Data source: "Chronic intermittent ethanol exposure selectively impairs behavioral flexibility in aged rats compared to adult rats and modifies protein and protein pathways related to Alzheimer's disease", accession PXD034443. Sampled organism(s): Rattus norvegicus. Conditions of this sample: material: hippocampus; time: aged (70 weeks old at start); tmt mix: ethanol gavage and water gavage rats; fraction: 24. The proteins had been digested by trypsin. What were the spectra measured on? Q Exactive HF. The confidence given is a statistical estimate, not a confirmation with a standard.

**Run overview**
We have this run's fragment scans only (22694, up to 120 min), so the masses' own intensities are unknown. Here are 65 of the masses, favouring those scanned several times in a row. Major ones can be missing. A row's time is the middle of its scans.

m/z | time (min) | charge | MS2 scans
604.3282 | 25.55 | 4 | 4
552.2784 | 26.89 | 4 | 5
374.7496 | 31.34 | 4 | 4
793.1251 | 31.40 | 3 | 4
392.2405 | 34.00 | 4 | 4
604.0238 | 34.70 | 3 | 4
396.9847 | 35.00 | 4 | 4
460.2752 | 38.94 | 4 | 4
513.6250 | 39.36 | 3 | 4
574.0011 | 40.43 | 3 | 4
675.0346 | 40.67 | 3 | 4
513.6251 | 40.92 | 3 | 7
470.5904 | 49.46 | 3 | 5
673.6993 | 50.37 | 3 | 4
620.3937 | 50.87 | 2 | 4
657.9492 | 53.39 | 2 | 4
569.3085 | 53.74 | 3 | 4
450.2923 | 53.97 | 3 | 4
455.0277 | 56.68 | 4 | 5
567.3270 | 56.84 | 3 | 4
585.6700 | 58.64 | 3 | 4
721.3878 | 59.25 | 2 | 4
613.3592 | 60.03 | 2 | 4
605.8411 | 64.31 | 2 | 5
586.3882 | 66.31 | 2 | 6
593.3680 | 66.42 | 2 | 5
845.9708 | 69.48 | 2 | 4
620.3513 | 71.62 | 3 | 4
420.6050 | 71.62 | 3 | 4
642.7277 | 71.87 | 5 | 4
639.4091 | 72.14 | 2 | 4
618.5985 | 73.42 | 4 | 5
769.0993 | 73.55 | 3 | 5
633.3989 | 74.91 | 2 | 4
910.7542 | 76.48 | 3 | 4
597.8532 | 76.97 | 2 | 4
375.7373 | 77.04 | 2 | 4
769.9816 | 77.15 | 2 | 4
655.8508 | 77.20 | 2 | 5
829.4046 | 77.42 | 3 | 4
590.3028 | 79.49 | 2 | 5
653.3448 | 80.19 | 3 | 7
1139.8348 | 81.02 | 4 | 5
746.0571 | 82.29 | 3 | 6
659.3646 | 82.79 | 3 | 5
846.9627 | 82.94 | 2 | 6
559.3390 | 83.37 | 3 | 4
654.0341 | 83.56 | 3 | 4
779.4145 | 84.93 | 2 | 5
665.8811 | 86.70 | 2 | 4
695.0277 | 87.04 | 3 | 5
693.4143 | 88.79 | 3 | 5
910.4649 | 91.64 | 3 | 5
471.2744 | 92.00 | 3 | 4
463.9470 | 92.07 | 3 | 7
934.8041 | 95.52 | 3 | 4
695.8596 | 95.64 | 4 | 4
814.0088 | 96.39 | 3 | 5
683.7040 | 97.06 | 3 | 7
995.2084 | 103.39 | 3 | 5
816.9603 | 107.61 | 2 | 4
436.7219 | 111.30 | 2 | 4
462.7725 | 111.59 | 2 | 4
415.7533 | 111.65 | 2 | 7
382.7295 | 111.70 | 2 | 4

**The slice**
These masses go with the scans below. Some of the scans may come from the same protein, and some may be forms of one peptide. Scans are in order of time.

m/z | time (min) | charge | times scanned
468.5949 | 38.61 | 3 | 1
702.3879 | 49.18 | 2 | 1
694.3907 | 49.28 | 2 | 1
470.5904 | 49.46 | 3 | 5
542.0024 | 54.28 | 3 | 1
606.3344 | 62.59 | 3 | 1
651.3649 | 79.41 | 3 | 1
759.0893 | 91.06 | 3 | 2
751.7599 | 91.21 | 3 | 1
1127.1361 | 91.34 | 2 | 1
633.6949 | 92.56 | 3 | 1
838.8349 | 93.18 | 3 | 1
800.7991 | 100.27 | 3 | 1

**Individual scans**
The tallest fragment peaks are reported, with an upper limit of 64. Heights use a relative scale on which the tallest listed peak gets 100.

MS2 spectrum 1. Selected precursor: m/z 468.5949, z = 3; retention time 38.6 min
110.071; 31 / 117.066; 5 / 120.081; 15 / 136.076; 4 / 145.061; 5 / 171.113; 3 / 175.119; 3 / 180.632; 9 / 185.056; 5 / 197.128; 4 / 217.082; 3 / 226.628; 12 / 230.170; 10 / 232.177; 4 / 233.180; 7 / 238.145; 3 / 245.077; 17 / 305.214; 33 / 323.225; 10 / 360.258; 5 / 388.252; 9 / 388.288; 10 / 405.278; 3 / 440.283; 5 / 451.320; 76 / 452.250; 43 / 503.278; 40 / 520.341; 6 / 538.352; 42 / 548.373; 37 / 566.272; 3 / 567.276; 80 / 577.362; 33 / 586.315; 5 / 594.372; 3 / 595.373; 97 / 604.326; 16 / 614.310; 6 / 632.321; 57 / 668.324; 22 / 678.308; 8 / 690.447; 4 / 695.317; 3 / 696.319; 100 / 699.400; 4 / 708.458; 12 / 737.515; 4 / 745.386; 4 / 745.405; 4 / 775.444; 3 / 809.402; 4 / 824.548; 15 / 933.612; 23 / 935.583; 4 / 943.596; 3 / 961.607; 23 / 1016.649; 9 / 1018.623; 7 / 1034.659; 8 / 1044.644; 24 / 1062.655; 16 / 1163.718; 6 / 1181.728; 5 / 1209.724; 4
Peak labels: 451.320 -> y1 +K[TMTpro] | 538.352 -> y2 +S | 595.373 -> y3 +G | 708.458 -> y4 +L | 452.250 -> b1 +[TMTpro]-M[Oxidation] | 567.276 -> b2 +D | 696.319 -> b3 +E | 809.402 -> b4 +L | 520.341 -> y2-H2O | 577.362 -> y3-H2O | 690.447 -> y4-H2O | 503.278 -> b2-CH4SO | 632.321 -> b3-CH4SO | 678.308 -> b3-H2O | 745.405 -> b4-CH4SO | 668.324 -> a3 | 117.066 -> internal GS-CO | 145.061 -> internal GS | 171.113 -> internal LG | 217.082 -> internal DE-CO | 245.077 -> internal DE | 305.214 -> cleaved tag
Peptide call: [TMTpro]-M[Oxidation]DELGSK[TMTpro]
Chance of being right: 0.99
Competing matches: nothing close
From: Claudin-11 (Cldn11, Q99P82)

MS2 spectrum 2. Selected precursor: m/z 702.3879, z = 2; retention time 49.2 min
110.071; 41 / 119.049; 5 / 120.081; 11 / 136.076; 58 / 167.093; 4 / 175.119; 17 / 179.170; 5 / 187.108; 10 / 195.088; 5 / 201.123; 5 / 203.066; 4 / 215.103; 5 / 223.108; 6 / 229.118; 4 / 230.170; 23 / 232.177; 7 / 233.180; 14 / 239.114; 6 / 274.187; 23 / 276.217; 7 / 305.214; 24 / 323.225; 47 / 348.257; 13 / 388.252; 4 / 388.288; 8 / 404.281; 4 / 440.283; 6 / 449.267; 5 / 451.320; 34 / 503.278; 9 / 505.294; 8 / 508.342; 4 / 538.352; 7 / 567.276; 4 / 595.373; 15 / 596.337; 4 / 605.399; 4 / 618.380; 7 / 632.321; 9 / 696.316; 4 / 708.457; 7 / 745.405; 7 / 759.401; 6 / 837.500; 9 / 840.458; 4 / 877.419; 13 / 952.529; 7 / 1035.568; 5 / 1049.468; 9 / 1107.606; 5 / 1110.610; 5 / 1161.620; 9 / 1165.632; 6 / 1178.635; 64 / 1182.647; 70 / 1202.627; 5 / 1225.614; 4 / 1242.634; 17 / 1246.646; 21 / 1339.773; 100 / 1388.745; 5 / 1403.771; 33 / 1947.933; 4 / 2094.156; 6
The same neutral mass as scan 1, in a different charge state, but 11 min later. Shared peaks include that scan's b2, b3, y1, y2, y3 and y4.
Peak labels: 451.320 -> y1 +K[TMTpro] | 538.352 -> y2 +S | 595.373 -> y3 +G | 708.457 -> y4 +L | 837.500 -> y5 +E | 952.529 -> y6 +D | 567.276 -> b2 +[TMTpro]-M[Oxidation]D | 696.316 -> b3 +E | 503.278 -> b2-CH4SO | 632.321 -> b3-CH4SO | 745.405 -> b4-CH4SO | 1403.771 -> prec | 305.214 -> cleaved tag
Peptide call: [TMTpro]-M[Oxidation]DELGSK[TMTpro]
Chance of being right: 0.90
Competing matches: nothing close
From: Claudin-11 (Cldn11, Q99P82)

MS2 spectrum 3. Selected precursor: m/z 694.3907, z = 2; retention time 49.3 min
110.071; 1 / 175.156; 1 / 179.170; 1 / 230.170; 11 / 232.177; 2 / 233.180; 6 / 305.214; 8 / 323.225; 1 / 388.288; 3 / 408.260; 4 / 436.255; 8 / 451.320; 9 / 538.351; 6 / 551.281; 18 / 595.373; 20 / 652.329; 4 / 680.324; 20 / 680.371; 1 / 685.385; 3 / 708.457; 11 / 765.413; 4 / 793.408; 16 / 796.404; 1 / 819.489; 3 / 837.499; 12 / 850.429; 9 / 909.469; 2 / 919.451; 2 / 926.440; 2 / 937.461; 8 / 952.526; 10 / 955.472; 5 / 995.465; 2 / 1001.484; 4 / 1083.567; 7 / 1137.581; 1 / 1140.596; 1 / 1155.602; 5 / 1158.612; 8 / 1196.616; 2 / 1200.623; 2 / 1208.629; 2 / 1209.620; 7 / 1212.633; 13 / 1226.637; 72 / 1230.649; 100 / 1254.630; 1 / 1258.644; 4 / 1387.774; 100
Relative to scan 2, this peptide measures about 15.99 Da lighter. Recurring here: that scan's y1, y2, y3, y4, y5 and y6. Shifted by that mass: that scan's b2 to 551.281, b3 to 680.324.
Peak labels: 451.320 -> y1 +K[TMTpro] | 538.351 -> y2 +S | 595.373 -> y3 +G | 708.457 -> y4 +L | 837.499 -> y5 +E | 952.526 -> y6 +D | 436.255 -> b1 +[TMTpro]-M | 551.281 -> b2 +D | 680.324 -> b3 +E | 793.408 -> b4 +L | 850.429 -> b5 +G | 937.461 -> b6 +S | 819.489 -> y5-H2O | 919.451 -> b6-H2O | 408.260 -> a1 | 652.329 -> a3 | 765.413 -> a4 | 909.469 -> a6 | 685.385 -> prec-H2O++ | 1387.774 -> prec | 305.214 -> cleaved tag
Peptide call: [TMTpro]-MDELGSK[TMTpro]
Chance of being right: 0.99
Competing matches: nothing close
From: Claudin-11 (Cldn11, Q99P82)

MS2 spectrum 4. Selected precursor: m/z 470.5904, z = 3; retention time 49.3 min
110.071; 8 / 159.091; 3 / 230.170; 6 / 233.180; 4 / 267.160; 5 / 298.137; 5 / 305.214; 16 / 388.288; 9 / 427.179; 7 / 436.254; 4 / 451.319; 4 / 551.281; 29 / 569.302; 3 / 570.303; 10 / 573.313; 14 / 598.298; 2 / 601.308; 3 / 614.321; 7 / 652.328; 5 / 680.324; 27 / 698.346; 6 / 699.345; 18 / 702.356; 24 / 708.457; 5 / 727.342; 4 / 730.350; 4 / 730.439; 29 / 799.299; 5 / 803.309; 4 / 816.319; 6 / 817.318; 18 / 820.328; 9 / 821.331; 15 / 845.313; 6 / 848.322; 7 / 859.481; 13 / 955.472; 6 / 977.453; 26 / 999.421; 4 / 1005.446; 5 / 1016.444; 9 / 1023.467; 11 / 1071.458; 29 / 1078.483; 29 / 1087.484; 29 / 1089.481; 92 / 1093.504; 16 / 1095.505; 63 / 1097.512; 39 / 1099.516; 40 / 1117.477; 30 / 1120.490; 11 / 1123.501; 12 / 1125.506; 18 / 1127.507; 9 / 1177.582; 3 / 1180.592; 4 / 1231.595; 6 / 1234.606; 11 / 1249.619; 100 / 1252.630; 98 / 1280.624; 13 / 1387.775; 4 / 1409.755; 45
Peak labels: 451.319 -> y1 +K[TMTpro] | 708.457 -> y4 +LGS | 859.481 -> y5 +E[Cation:Na] | 436.254 -> b1 +[TMTpro]-M | 551.281 -> b2 +D | 1409.755 -> prec | 305.214 -> cleaved tag
Peptide call: [TMTpro]-MDELGSK[TMTpro] with a sodium ion in place of a proton (+21.982 Da); the site is not settled
Chance of being right: 0.40
Competing matches: nothing close
From: Claudin-11 (Cldn11, Q99P82), if the peptide is right

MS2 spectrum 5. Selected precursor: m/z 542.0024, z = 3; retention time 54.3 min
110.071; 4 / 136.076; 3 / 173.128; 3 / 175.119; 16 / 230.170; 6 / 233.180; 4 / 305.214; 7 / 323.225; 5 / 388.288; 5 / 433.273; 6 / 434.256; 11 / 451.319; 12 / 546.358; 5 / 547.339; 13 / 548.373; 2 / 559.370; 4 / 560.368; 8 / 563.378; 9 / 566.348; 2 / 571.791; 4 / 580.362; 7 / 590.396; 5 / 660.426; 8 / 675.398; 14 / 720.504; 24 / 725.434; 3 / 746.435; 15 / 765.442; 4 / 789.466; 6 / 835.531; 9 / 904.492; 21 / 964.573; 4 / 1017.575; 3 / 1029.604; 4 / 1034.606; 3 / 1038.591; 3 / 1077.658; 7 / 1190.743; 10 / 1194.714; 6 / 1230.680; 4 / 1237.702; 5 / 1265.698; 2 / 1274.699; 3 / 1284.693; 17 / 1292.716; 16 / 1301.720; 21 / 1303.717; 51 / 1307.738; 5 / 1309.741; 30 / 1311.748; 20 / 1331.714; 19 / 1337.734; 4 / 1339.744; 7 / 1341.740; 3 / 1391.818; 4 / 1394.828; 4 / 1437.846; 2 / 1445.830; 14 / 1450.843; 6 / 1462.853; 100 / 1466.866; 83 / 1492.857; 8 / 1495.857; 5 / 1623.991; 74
Peak labels: 175.119 -> y1 +R | 720.504 -> y3 +IK[TMTpro] | 835.531 -> y4 +D | 964.573 -> y5 +E | 1077.658 -> y6 +I | 1190.743 -> y7 +I | 434.256 -> b1 +[TMTpro]-E | 547.339 -> b2 +I | 660.426 -> b3 +I | 789.466 -> b4 +E | 904.492 -> b5 +D | 1017.575 -> b6 +I | 590.396 -> y2-NH3 | 1623.991 -> prec | 305.214 -> cleaved tag
Peptide call: [TMTpro]-EIIEDIK[TMTpro]R
Chance of being right: 0.99
Competing matches: nothing close
From: Phospholipid-transporting ATPase (Atp8a1, A6JDA0)

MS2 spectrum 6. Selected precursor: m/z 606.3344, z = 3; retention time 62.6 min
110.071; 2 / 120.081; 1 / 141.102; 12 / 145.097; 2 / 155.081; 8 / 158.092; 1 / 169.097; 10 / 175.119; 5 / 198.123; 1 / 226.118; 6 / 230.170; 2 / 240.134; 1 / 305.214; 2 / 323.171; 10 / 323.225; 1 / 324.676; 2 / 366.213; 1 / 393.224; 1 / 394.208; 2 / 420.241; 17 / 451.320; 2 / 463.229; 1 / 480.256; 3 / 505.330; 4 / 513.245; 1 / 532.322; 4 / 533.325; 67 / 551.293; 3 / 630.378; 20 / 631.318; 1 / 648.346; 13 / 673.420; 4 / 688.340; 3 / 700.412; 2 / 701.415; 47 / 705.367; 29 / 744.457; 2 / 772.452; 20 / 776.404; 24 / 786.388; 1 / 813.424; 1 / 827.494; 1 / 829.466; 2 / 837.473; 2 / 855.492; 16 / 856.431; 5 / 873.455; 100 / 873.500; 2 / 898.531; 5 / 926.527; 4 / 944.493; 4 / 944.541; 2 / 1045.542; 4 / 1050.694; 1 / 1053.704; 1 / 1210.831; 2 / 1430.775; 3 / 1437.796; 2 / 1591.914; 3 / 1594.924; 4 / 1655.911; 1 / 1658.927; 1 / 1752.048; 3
Peak labels: 175.119 -> y1 +R | 393.224 -> y3 +FA | 480.256 -> y4 +S | 551.293 -> y5 +A | 648.346 -> y6 +P | 324.676 -> y6++ | 705.367 -> y7 +G | 776.404 -> y8 +A | 873.455 -> y9 +P | 944.493 -> y10 +A | 1045.542 -> y11 +T | 420.241 -> b1 +[TMTpro]-D | 533.325 -> b2 +L | 630.378 -> b3 +P | 701.415 -> b4 +A | 772.452 -> b5 +A | 873.500 -> b6 +T | 944.541 -> b7 +A | 158.092 -> y1-NH3 | 463.229 -> y4-NH3 | 631.318 -> y6-NH3 | 688.340 -> y7-NH3 | 856.431 -> y9-NH3 | 855.492 -> b6-H2O | 926.527 -> b7-H2O | 505.330 -> a2 | 673.420 -> a4 | 744.457 -> a5 | 141.102 -> internal PA-CO | 155.081 -> internal GP | 169.097 -> internal PA | 226.118 -> internal PAG | 240.134 -> internal PAA | 323.171 -> internal PAGP | 394.208 -> internal PAGPA | 120.081 -> F immonium | 305.214 -> cleaved tag
Peptide call: [TMTpro]-DLPAATAPAGPASFAR
Chance of being right: 0.99
Competing matches: nothing close
From: 6-phosphogluconolactonase (Pgls, P85971)

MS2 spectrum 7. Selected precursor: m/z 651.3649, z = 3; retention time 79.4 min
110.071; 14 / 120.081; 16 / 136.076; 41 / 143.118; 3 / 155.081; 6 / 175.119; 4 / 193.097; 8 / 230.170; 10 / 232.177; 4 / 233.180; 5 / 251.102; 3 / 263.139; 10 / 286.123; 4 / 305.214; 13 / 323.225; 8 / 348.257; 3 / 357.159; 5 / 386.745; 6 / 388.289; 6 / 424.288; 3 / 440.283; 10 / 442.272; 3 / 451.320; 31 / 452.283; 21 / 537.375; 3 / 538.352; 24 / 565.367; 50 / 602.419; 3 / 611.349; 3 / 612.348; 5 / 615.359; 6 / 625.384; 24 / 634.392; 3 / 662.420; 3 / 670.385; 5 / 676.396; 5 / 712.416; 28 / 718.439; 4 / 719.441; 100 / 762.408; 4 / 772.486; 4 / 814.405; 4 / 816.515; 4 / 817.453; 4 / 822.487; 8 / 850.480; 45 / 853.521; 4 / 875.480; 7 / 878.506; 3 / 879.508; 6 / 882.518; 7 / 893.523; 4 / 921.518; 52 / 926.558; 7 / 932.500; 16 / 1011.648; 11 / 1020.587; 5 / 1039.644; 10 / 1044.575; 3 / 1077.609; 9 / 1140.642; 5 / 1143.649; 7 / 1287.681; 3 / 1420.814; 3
Peak labels: 451.320 -> y1 +K[TMTpro] | 538.352 -> y2 +S | 625.384 -> y3 +S | 712.416 -> y4 +S | 875.480 -> y5 +Y | 932.500 -> y6 +G | 452.283 -> b1 +[TMTpro]-F | 565.367 -> b2 +L | 662.420 -> b3 +P | 719.441 -> b4 +G | 850.480 -> b5 +M | 921.518 -> b6 +A | 1020.587 -> b7 +V | 1077.609 -> b8 +G | 424.288 -> a1 | 537.375 -> a2 | 822.487 -> a5 | 893.523 -> a6 | 155.081 -> internal PG | 251.102 -> internal YS | 286.123 -> internal PGM | 357.159 -> internal PGMA | 120.081 -> F immonium | 136.076 -> Y immonium | 305.214 -> cleaved tag
Peptide call: [TMTpro]-FLPGMAVGYSSSK[TMTpro]
Chance of being right: 0.99
Competing matches: nothing close
From: Spermidine synthase (Srm, M0RCX8)

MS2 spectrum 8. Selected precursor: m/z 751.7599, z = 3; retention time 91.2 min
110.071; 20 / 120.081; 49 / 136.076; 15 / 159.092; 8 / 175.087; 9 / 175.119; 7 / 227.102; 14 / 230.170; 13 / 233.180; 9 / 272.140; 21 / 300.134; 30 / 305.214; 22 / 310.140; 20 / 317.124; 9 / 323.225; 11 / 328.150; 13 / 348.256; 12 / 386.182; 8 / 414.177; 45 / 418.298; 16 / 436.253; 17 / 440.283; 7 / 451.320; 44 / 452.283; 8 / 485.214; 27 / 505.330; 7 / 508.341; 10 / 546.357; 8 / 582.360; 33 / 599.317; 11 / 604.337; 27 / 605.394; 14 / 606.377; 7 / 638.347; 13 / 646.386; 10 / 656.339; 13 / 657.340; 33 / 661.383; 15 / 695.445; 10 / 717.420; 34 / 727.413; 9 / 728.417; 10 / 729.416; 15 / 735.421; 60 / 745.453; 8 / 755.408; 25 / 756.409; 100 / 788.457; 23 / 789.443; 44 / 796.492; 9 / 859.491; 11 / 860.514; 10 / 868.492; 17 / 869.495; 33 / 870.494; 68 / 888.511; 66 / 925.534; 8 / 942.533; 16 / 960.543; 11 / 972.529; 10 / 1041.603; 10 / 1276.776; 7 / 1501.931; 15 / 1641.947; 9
Peak labels: 451.320 -> y1 +K[TMTpro] | 582.360 -> y2 +M | 695.445 -> y3 +L | 796.492 -> y4 +T | 925.534 -> y5 +E | 418.298 -> b1 +[TMTpro]-L | 546.357 -> b2 +Q | 661.383 -> b3 +D | 789.443 -> b4 +Q | 888.511 -> b5 +V | 870.494 -> b5-H2O | 860.514 -> a5 | 310.140 -> internal PET-H2O | 328.150 -> internal PET | 305.214 -> cleaved tag
Peptide call: [TMTpro]-LQDQVPETIETLMK[TMTpro]
Chance of being right: 0.99
Competing matches: nothing close
From: Phospholipid-transporting ATPase (Atp8a1, A6JDA0)

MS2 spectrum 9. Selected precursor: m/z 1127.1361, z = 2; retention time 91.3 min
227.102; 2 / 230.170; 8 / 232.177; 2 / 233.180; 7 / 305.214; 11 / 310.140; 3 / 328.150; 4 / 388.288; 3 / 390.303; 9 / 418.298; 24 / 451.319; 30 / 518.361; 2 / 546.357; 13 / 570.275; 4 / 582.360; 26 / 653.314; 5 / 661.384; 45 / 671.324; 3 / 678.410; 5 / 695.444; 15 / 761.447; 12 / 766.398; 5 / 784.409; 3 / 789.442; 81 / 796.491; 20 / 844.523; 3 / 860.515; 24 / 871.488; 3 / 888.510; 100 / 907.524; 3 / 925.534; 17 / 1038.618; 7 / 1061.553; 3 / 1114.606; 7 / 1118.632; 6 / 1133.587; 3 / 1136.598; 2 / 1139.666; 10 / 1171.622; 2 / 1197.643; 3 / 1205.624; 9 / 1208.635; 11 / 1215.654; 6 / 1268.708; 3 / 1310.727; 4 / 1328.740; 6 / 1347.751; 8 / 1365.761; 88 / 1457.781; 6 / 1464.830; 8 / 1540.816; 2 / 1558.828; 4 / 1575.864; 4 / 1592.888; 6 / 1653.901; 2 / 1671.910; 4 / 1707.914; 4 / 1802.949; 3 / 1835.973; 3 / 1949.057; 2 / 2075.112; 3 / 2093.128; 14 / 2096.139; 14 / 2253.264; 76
The same neutral mass as scan 8, in a different charge state and at about the same time. Shared peaks include that scan's b3, b4, b5, y1, y2, y3, y4 and y5.
Peak labels: 451.319 -> y1 +K[TMTpro] | 582.360 -> y2 +M | 695.444 -> y3 +L | 796.491 -> y4 +T | 925.534 -> y5 +E | 1038.618 -> y6 +I | 1139.666 -> y7 +T | 1268.708 -> y8 +E | 1365.761 -> y9 +P | 1464.830 -> y10 +V | 1592.888 -> y11 +Q | 1707.914 -> y12 +D | 1835.973 -> y13 +Q | 418.298 -> b1 +[TMTpro]-L | 546.357 -> b2 +Q | 661.384 -> b3 +D | 789.442 -> b4 +Q | 888.510 -> b5 +V | 1114.606 -> b7 +PE | 1215.654 -> b8 +T | 1328.740 -> b9 +I | 1457.781 -> b10 +E | 1558.828 -> b11 +T | 1671.910 -> b12 +L | 1802.949 -> b13 +M | 907.524 -> y5-H2O | 1347.751 -> y9-H2O | 1575.864 -> y11-NH3 | 871.488 -> b5-NH3 | 1197.643 -> b8-H2O | 1310.727 -> b9-H2O | 1540.816 -> b11-H2O | 1653.901 -> b12-H2O | 390.303 -> a1 | 518.361 -> a2 | 761.447 -> a4 | 860.515 -> a5 | 1118.632 -> prec-NH3++ | 2253.264 -> prec | 227.102 -> internal PE | 310.140 -> internal PET-H2O | 328.150 -> internal PET | 570.275 -> internal PETIE | 671.324 -> internal PETIET | 305.214 -> cleaved tag
Peptide call: [TMTpro]-LQDQVPETIETLMK[TMTpro]
Chance of being right: 0.99
Competing matches: nothing close
From: Phospholipid-transporting ATPase (Atp8a1, A6JDA0)

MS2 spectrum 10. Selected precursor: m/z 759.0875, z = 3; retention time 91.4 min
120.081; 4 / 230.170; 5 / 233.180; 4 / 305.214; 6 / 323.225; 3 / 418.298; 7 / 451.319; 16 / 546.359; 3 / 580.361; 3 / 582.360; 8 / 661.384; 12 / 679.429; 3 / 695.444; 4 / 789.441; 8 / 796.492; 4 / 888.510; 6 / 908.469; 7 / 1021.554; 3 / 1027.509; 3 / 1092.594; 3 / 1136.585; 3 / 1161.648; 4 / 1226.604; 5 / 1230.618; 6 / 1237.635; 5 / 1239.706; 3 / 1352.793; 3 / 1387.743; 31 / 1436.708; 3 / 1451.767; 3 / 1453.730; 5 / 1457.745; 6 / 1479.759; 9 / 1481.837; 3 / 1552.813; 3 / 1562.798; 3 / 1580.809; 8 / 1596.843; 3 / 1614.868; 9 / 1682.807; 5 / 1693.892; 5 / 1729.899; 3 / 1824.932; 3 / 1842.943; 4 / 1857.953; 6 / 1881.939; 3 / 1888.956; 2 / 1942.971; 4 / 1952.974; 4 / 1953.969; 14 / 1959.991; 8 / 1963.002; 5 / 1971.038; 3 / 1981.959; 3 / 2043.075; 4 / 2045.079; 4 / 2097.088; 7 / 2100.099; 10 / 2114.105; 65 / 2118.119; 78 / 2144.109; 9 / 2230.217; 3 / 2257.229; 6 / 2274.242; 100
Against scan 8, this peptide measures about 21.98 Da heavier. Shared peaks include that scan's b2, b3, b4, b5, y1, y2, y3 and y4.
Peak labels: 451.319 -> y1 +K[TMTpro] | 582.360 -> y2 +M | 695.444 -> y3 +L | 796.492 -> y4 +T | 1387.743 -> y9 | 1614.868 -> y11 +QV | 1729.899 -> y12 +D | 1857.953 -> y13 +Q | 418.298 -> b1 +[TMTpro]-L | 546.359 -> b2 +Q | 661.384 -> b3 +D | 789.441 -> b4 +Q | 888.510 -> b5 +V | 1136.585 -> b7 +PE[Cation:Na] | 1237.635 -> b8 +T | 1479.759 -> b10 +IE | 1580.809 -> b11 +T | 1693.892 -> b12 +L | 1824.932 -> b13 +M | 1562.798 -> b11-H2O | 1451.767 -> a10 | 1552.813 -> a11 | 305.214 -> cleaved tag
Peptide call: [TMTpro]-LQDQVPETIETLMK[TMTpro] plus a sodium ion in place of a proton (+21.982 Da), site not determined
Chance of being right: 0.90
Competing matches: nothing close
From: Phospholipid-transporting ATPase (Atp8a1, A6JDA0)

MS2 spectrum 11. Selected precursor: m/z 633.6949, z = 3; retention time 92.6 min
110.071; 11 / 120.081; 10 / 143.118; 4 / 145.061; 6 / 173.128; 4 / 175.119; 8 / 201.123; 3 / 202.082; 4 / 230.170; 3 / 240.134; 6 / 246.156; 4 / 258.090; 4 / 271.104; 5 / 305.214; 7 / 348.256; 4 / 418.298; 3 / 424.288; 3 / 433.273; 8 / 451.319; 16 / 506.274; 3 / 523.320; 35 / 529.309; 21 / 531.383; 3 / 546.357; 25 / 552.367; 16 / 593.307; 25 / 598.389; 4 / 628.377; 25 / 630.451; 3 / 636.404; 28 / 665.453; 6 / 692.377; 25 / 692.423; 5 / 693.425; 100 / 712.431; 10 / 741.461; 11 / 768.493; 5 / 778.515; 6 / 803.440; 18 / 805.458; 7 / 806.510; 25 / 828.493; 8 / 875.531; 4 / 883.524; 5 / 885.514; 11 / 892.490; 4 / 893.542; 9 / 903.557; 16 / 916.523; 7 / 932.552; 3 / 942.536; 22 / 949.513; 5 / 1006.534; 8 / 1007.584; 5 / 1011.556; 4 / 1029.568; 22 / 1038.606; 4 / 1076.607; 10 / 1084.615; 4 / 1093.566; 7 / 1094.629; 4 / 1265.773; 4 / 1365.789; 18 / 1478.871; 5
Peak labels: 175.119 -> y1 +R | 246.156 -> y2 +A | 506.274 -> y4 +M[Oxidation]L | 593.307 -> y5 +S | 692.377 -> y6 +V | 805.458 -> y7 +L | 892.490 -> y8 +S | 949.513 -> y9 +G | 1006.534 -> y10 +G | 1093.566 -> y11 +S | 523.320 -> b2 +[TMTpro]-FA | 636.404 -> b3 +L | 693.425 -> b4 +G | 806.510 -> b5 +L | 893.542 -> b6 +S | 1007.584 -> b8 +GG | 529.309 -> y5-CH4SO | 628.377 -> y6-CH4SO | 741.461 -> y7-CH4SO | 828.493 -> y8-CH4SO | 885.514 -> y9-CH4SO | 942.536 -> y10-CH4SO | 1029.568 -> y11-CH4SO | 875.531 -> b6-H2O | 932.552 -> b7-H2O | 1076.607 -> b9-H2O | 424.288 -> a1 | 778.515 -> a5 | 145.061 -> internal SG | 173.128 -> internal LS-CO | 201.123 -> internal LS | 202.082 -> internal SGG | 120.081 -> F immonium | 305.214 -> cleaved tag
Peptide call: [TMTpro]-FALGLSGGSLVSM[Oxidation]LAR
Chance of being right: 0.99
Competing matches: nothing close
From: 6-phosphogluconolactonase (Pgls, P85971)

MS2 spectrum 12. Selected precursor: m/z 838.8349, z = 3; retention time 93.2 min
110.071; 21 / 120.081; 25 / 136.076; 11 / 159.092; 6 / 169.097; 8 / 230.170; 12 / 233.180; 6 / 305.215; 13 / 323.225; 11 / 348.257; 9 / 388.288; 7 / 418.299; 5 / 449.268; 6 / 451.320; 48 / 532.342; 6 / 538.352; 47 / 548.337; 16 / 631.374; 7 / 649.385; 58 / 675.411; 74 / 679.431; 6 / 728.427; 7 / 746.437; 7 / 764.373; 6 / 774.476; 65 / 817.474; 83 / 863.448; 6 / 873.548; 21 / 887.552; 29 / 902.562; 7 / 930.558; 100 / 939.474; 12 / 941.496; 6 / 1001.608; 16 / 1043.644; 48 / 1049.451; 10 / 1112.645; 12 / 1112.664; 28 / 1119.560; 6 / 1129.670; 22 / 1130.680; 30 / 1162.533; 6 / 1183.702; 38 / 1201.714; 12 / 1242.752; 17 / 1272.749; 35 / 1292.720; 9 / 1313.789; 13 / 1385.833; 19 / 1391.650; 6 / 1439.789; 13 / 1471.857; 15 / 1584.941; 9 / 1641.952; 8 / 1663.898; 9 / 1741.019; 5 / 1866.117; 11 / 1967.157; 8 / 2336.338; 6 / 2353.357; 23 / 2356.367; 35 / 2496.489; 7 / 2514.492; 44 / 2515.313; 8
Peak labels: 451.320 -> y1 +K[TMTpro] | 538.352 -> y2 +S | 675.411 -> y3 +H | 774.476 -> y4 +V | 873.548 -> y5 +V | 1001.608 -> y6 +Q | 1129.670 -> y7 +Q | 1242.752 -> y8 +L | 1313.789 -> y9 +A | 1471.857 -> y11 +SA | 1584.941 -> y12 +I | 1866.117 -> y15 +PAI | 1967.157 -> y16 +T | 449.268 -> b2 +[TMTpro]-GS | 548.337 -> b3 +V | 649.385 -> b4 +T | 746.437 -> b5 +P | 817.474 -> b6 +A | 930.558 -> b7 +I | 1043.644 -> b8 +I | 1130.680 -> b9 +S | 1201.714 -> b10 +A | 1272.749 -> b11 +A | 1385.833 -> b12 +L | 1641.952 -> b14 +QQ | 1741.019 -> b15 +V | 1112.645 -> y7-NH3 | 631.374 -> b4-H2O | 728.427 -> b5-H2O | 1112.664 -> b9-H2O | 1183.702 -> b10-H2O | 902.562 -> a7 | 2514.492 -> prec | 169.097 -> internal PA | 110.071 -> H immonium | 305.215 -> cleaved tag
Peptide call: [TMTpro]-GSVTPAIISAALQQVVHSK[TMTpro]
Chance of being right: 0.99
Competing matches: nothing close
From: FERM and PDZ domain-containing protein 4 (Frmpd3, A0A8I5ZZJ0)

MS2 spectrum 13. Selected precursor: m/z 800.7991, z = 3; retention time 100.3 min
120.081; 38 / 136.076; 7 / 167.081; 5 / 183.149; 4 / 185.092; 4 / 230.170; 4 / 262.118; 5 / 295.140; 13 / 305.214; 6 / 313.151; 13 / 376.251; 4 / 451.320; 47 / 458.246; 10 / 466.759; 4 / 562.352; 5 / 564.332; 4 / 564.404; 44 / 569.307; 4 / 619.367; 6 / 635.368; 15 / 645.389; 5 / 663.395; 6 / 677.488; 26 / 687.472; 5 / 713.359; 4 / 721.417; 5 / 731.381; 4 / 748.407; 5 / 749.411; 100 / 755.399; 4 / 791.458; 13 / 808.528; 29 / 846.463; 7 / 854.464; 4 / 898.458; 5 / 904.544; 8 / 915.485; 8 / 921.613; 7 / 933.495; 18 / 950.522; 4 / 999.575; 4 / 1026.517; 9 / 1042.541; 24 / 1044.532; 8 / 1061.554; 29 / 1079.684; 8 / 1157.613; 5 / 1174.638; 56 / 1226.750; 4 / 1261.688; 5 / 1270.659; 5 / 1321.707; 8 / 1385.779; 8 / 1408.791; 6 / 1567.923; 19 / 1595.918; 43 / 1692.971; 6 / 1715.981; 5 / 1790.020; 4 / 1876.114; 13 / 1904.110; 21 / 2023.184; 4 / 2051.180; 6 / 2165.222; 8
Peak labels: 451.320 -> y1 +K[TMTpro] | 564.404 -> y2 +L | 677.488 -> y3 +I | 808.528 -> y4 +M | 921.613 -> y5 +L | 1079.684 -> y7 +GT | 1226.750 -> y8 +F | 376.251 -> b1 +[TMTpro]-A | 564.332 -> b3 +TS | 635.368 -> b4 +A | 749.411 -> b5 +N | 846.463 -> b6 +P | 933.495 -> b7 +S | 1061.554 -> b8 +Q | 1174.638 -> b9 +L | 1321.707 -> b10 +F | 915.485 -> b7-H2O | 1044.532 -> b8-NH3 | 1157.613 -> b9-NH3 | 721.417 -> a5 | 167.081 -> internal PS-H2O | 185.092 -> internal PS | 295.140 -> internal PSQ-H2O | 313.151 -> internal PSQ | 120.081 -> F immonium | 305.214 -> cleaved tag
Peptide call: [TMTpro]-ATSANPSQLFGTLMILK[TMTpro]
Chance of being right: 0.99
Competing matches: nothing close
From: Transformation/transcription domain-associated protein (Trrap, A0ABK0M266)

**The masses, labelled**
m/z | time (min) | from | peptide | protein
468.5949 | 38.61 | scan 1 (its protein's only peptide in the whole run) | [TMTpro]-M[Oxidation]DELGSK[TMTpro] | Cldn11 (rests on one peptide)
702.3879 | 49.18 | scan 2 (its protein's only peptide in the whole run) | [TMTpro]-M[Oxidation]DELGSK[TMTpro] | Cldn11 (rests on one peptide)
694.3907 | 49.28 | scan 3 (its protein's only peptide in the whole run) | [TMTpro]-MDELGSK[TMTpro] | Cldn11 (rests on one peptide)
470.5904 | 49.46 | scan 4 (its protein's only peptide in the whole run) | [TMTpro]-MDELGSK[TMTpro] with a sodium ion in place of a proton (+21.982 Da); the site is not settled (only a guess) | Cldn11, if the peptide is right (rests on one peptide)
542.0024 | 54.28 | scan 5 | [TMTpro]-EIIEDIK[TMTpro]R | Atp8a1
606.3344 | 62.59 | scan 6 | [TMTpro]-DLPAATAPAGPASFAR | Pgls
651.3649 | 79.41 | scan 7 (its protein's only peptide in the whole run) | [TMTpro]-FLPGMAVGYSSSK[TMTpro] | Srm (rests on one peptide)
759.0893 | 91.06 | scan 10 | [TMTpro]-LQDQVPETIETLMK[TMTpro] plus a sodium ion in place of a proton (+21.982 Da), site not determined | Atp8a1
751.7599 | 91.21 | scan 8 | [TMTpro]-LQDQVPETIETLMK[TMTpro] | Atp8a1
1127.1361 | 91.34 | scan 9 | [TMTpro]-LQDQVPETIETLMK[TMTpro] | Atp8a1
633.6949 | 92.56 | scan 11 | [TMTpro]-FALGLSGGSLVSM[Oxidation]LAR | Pgls
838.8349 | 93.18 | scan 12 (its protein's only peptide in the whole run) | [TMTpro]-GSVTPAIISAALQQVVHSK[TMTpro] | Frmpd3 (rests on one peptide)
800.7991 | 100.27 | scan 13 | [TMTpro]-ATSANPSQLFGTLMILK[TMTpro] | Trrap

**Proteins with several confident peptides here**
- Scans 5, 8, 9 and 10: 2 peptides of Phospholipid-transporting ATPase (Atp8a1, A6JDA0). These scans cover residues 116-123 and 648-661 of its 1088 residues.
- Scans 6 and 11: 2 peptides of 6-phosphogluconolactonase (Pgls, P85971). These scans cover residues 41-72 of its 257 residues.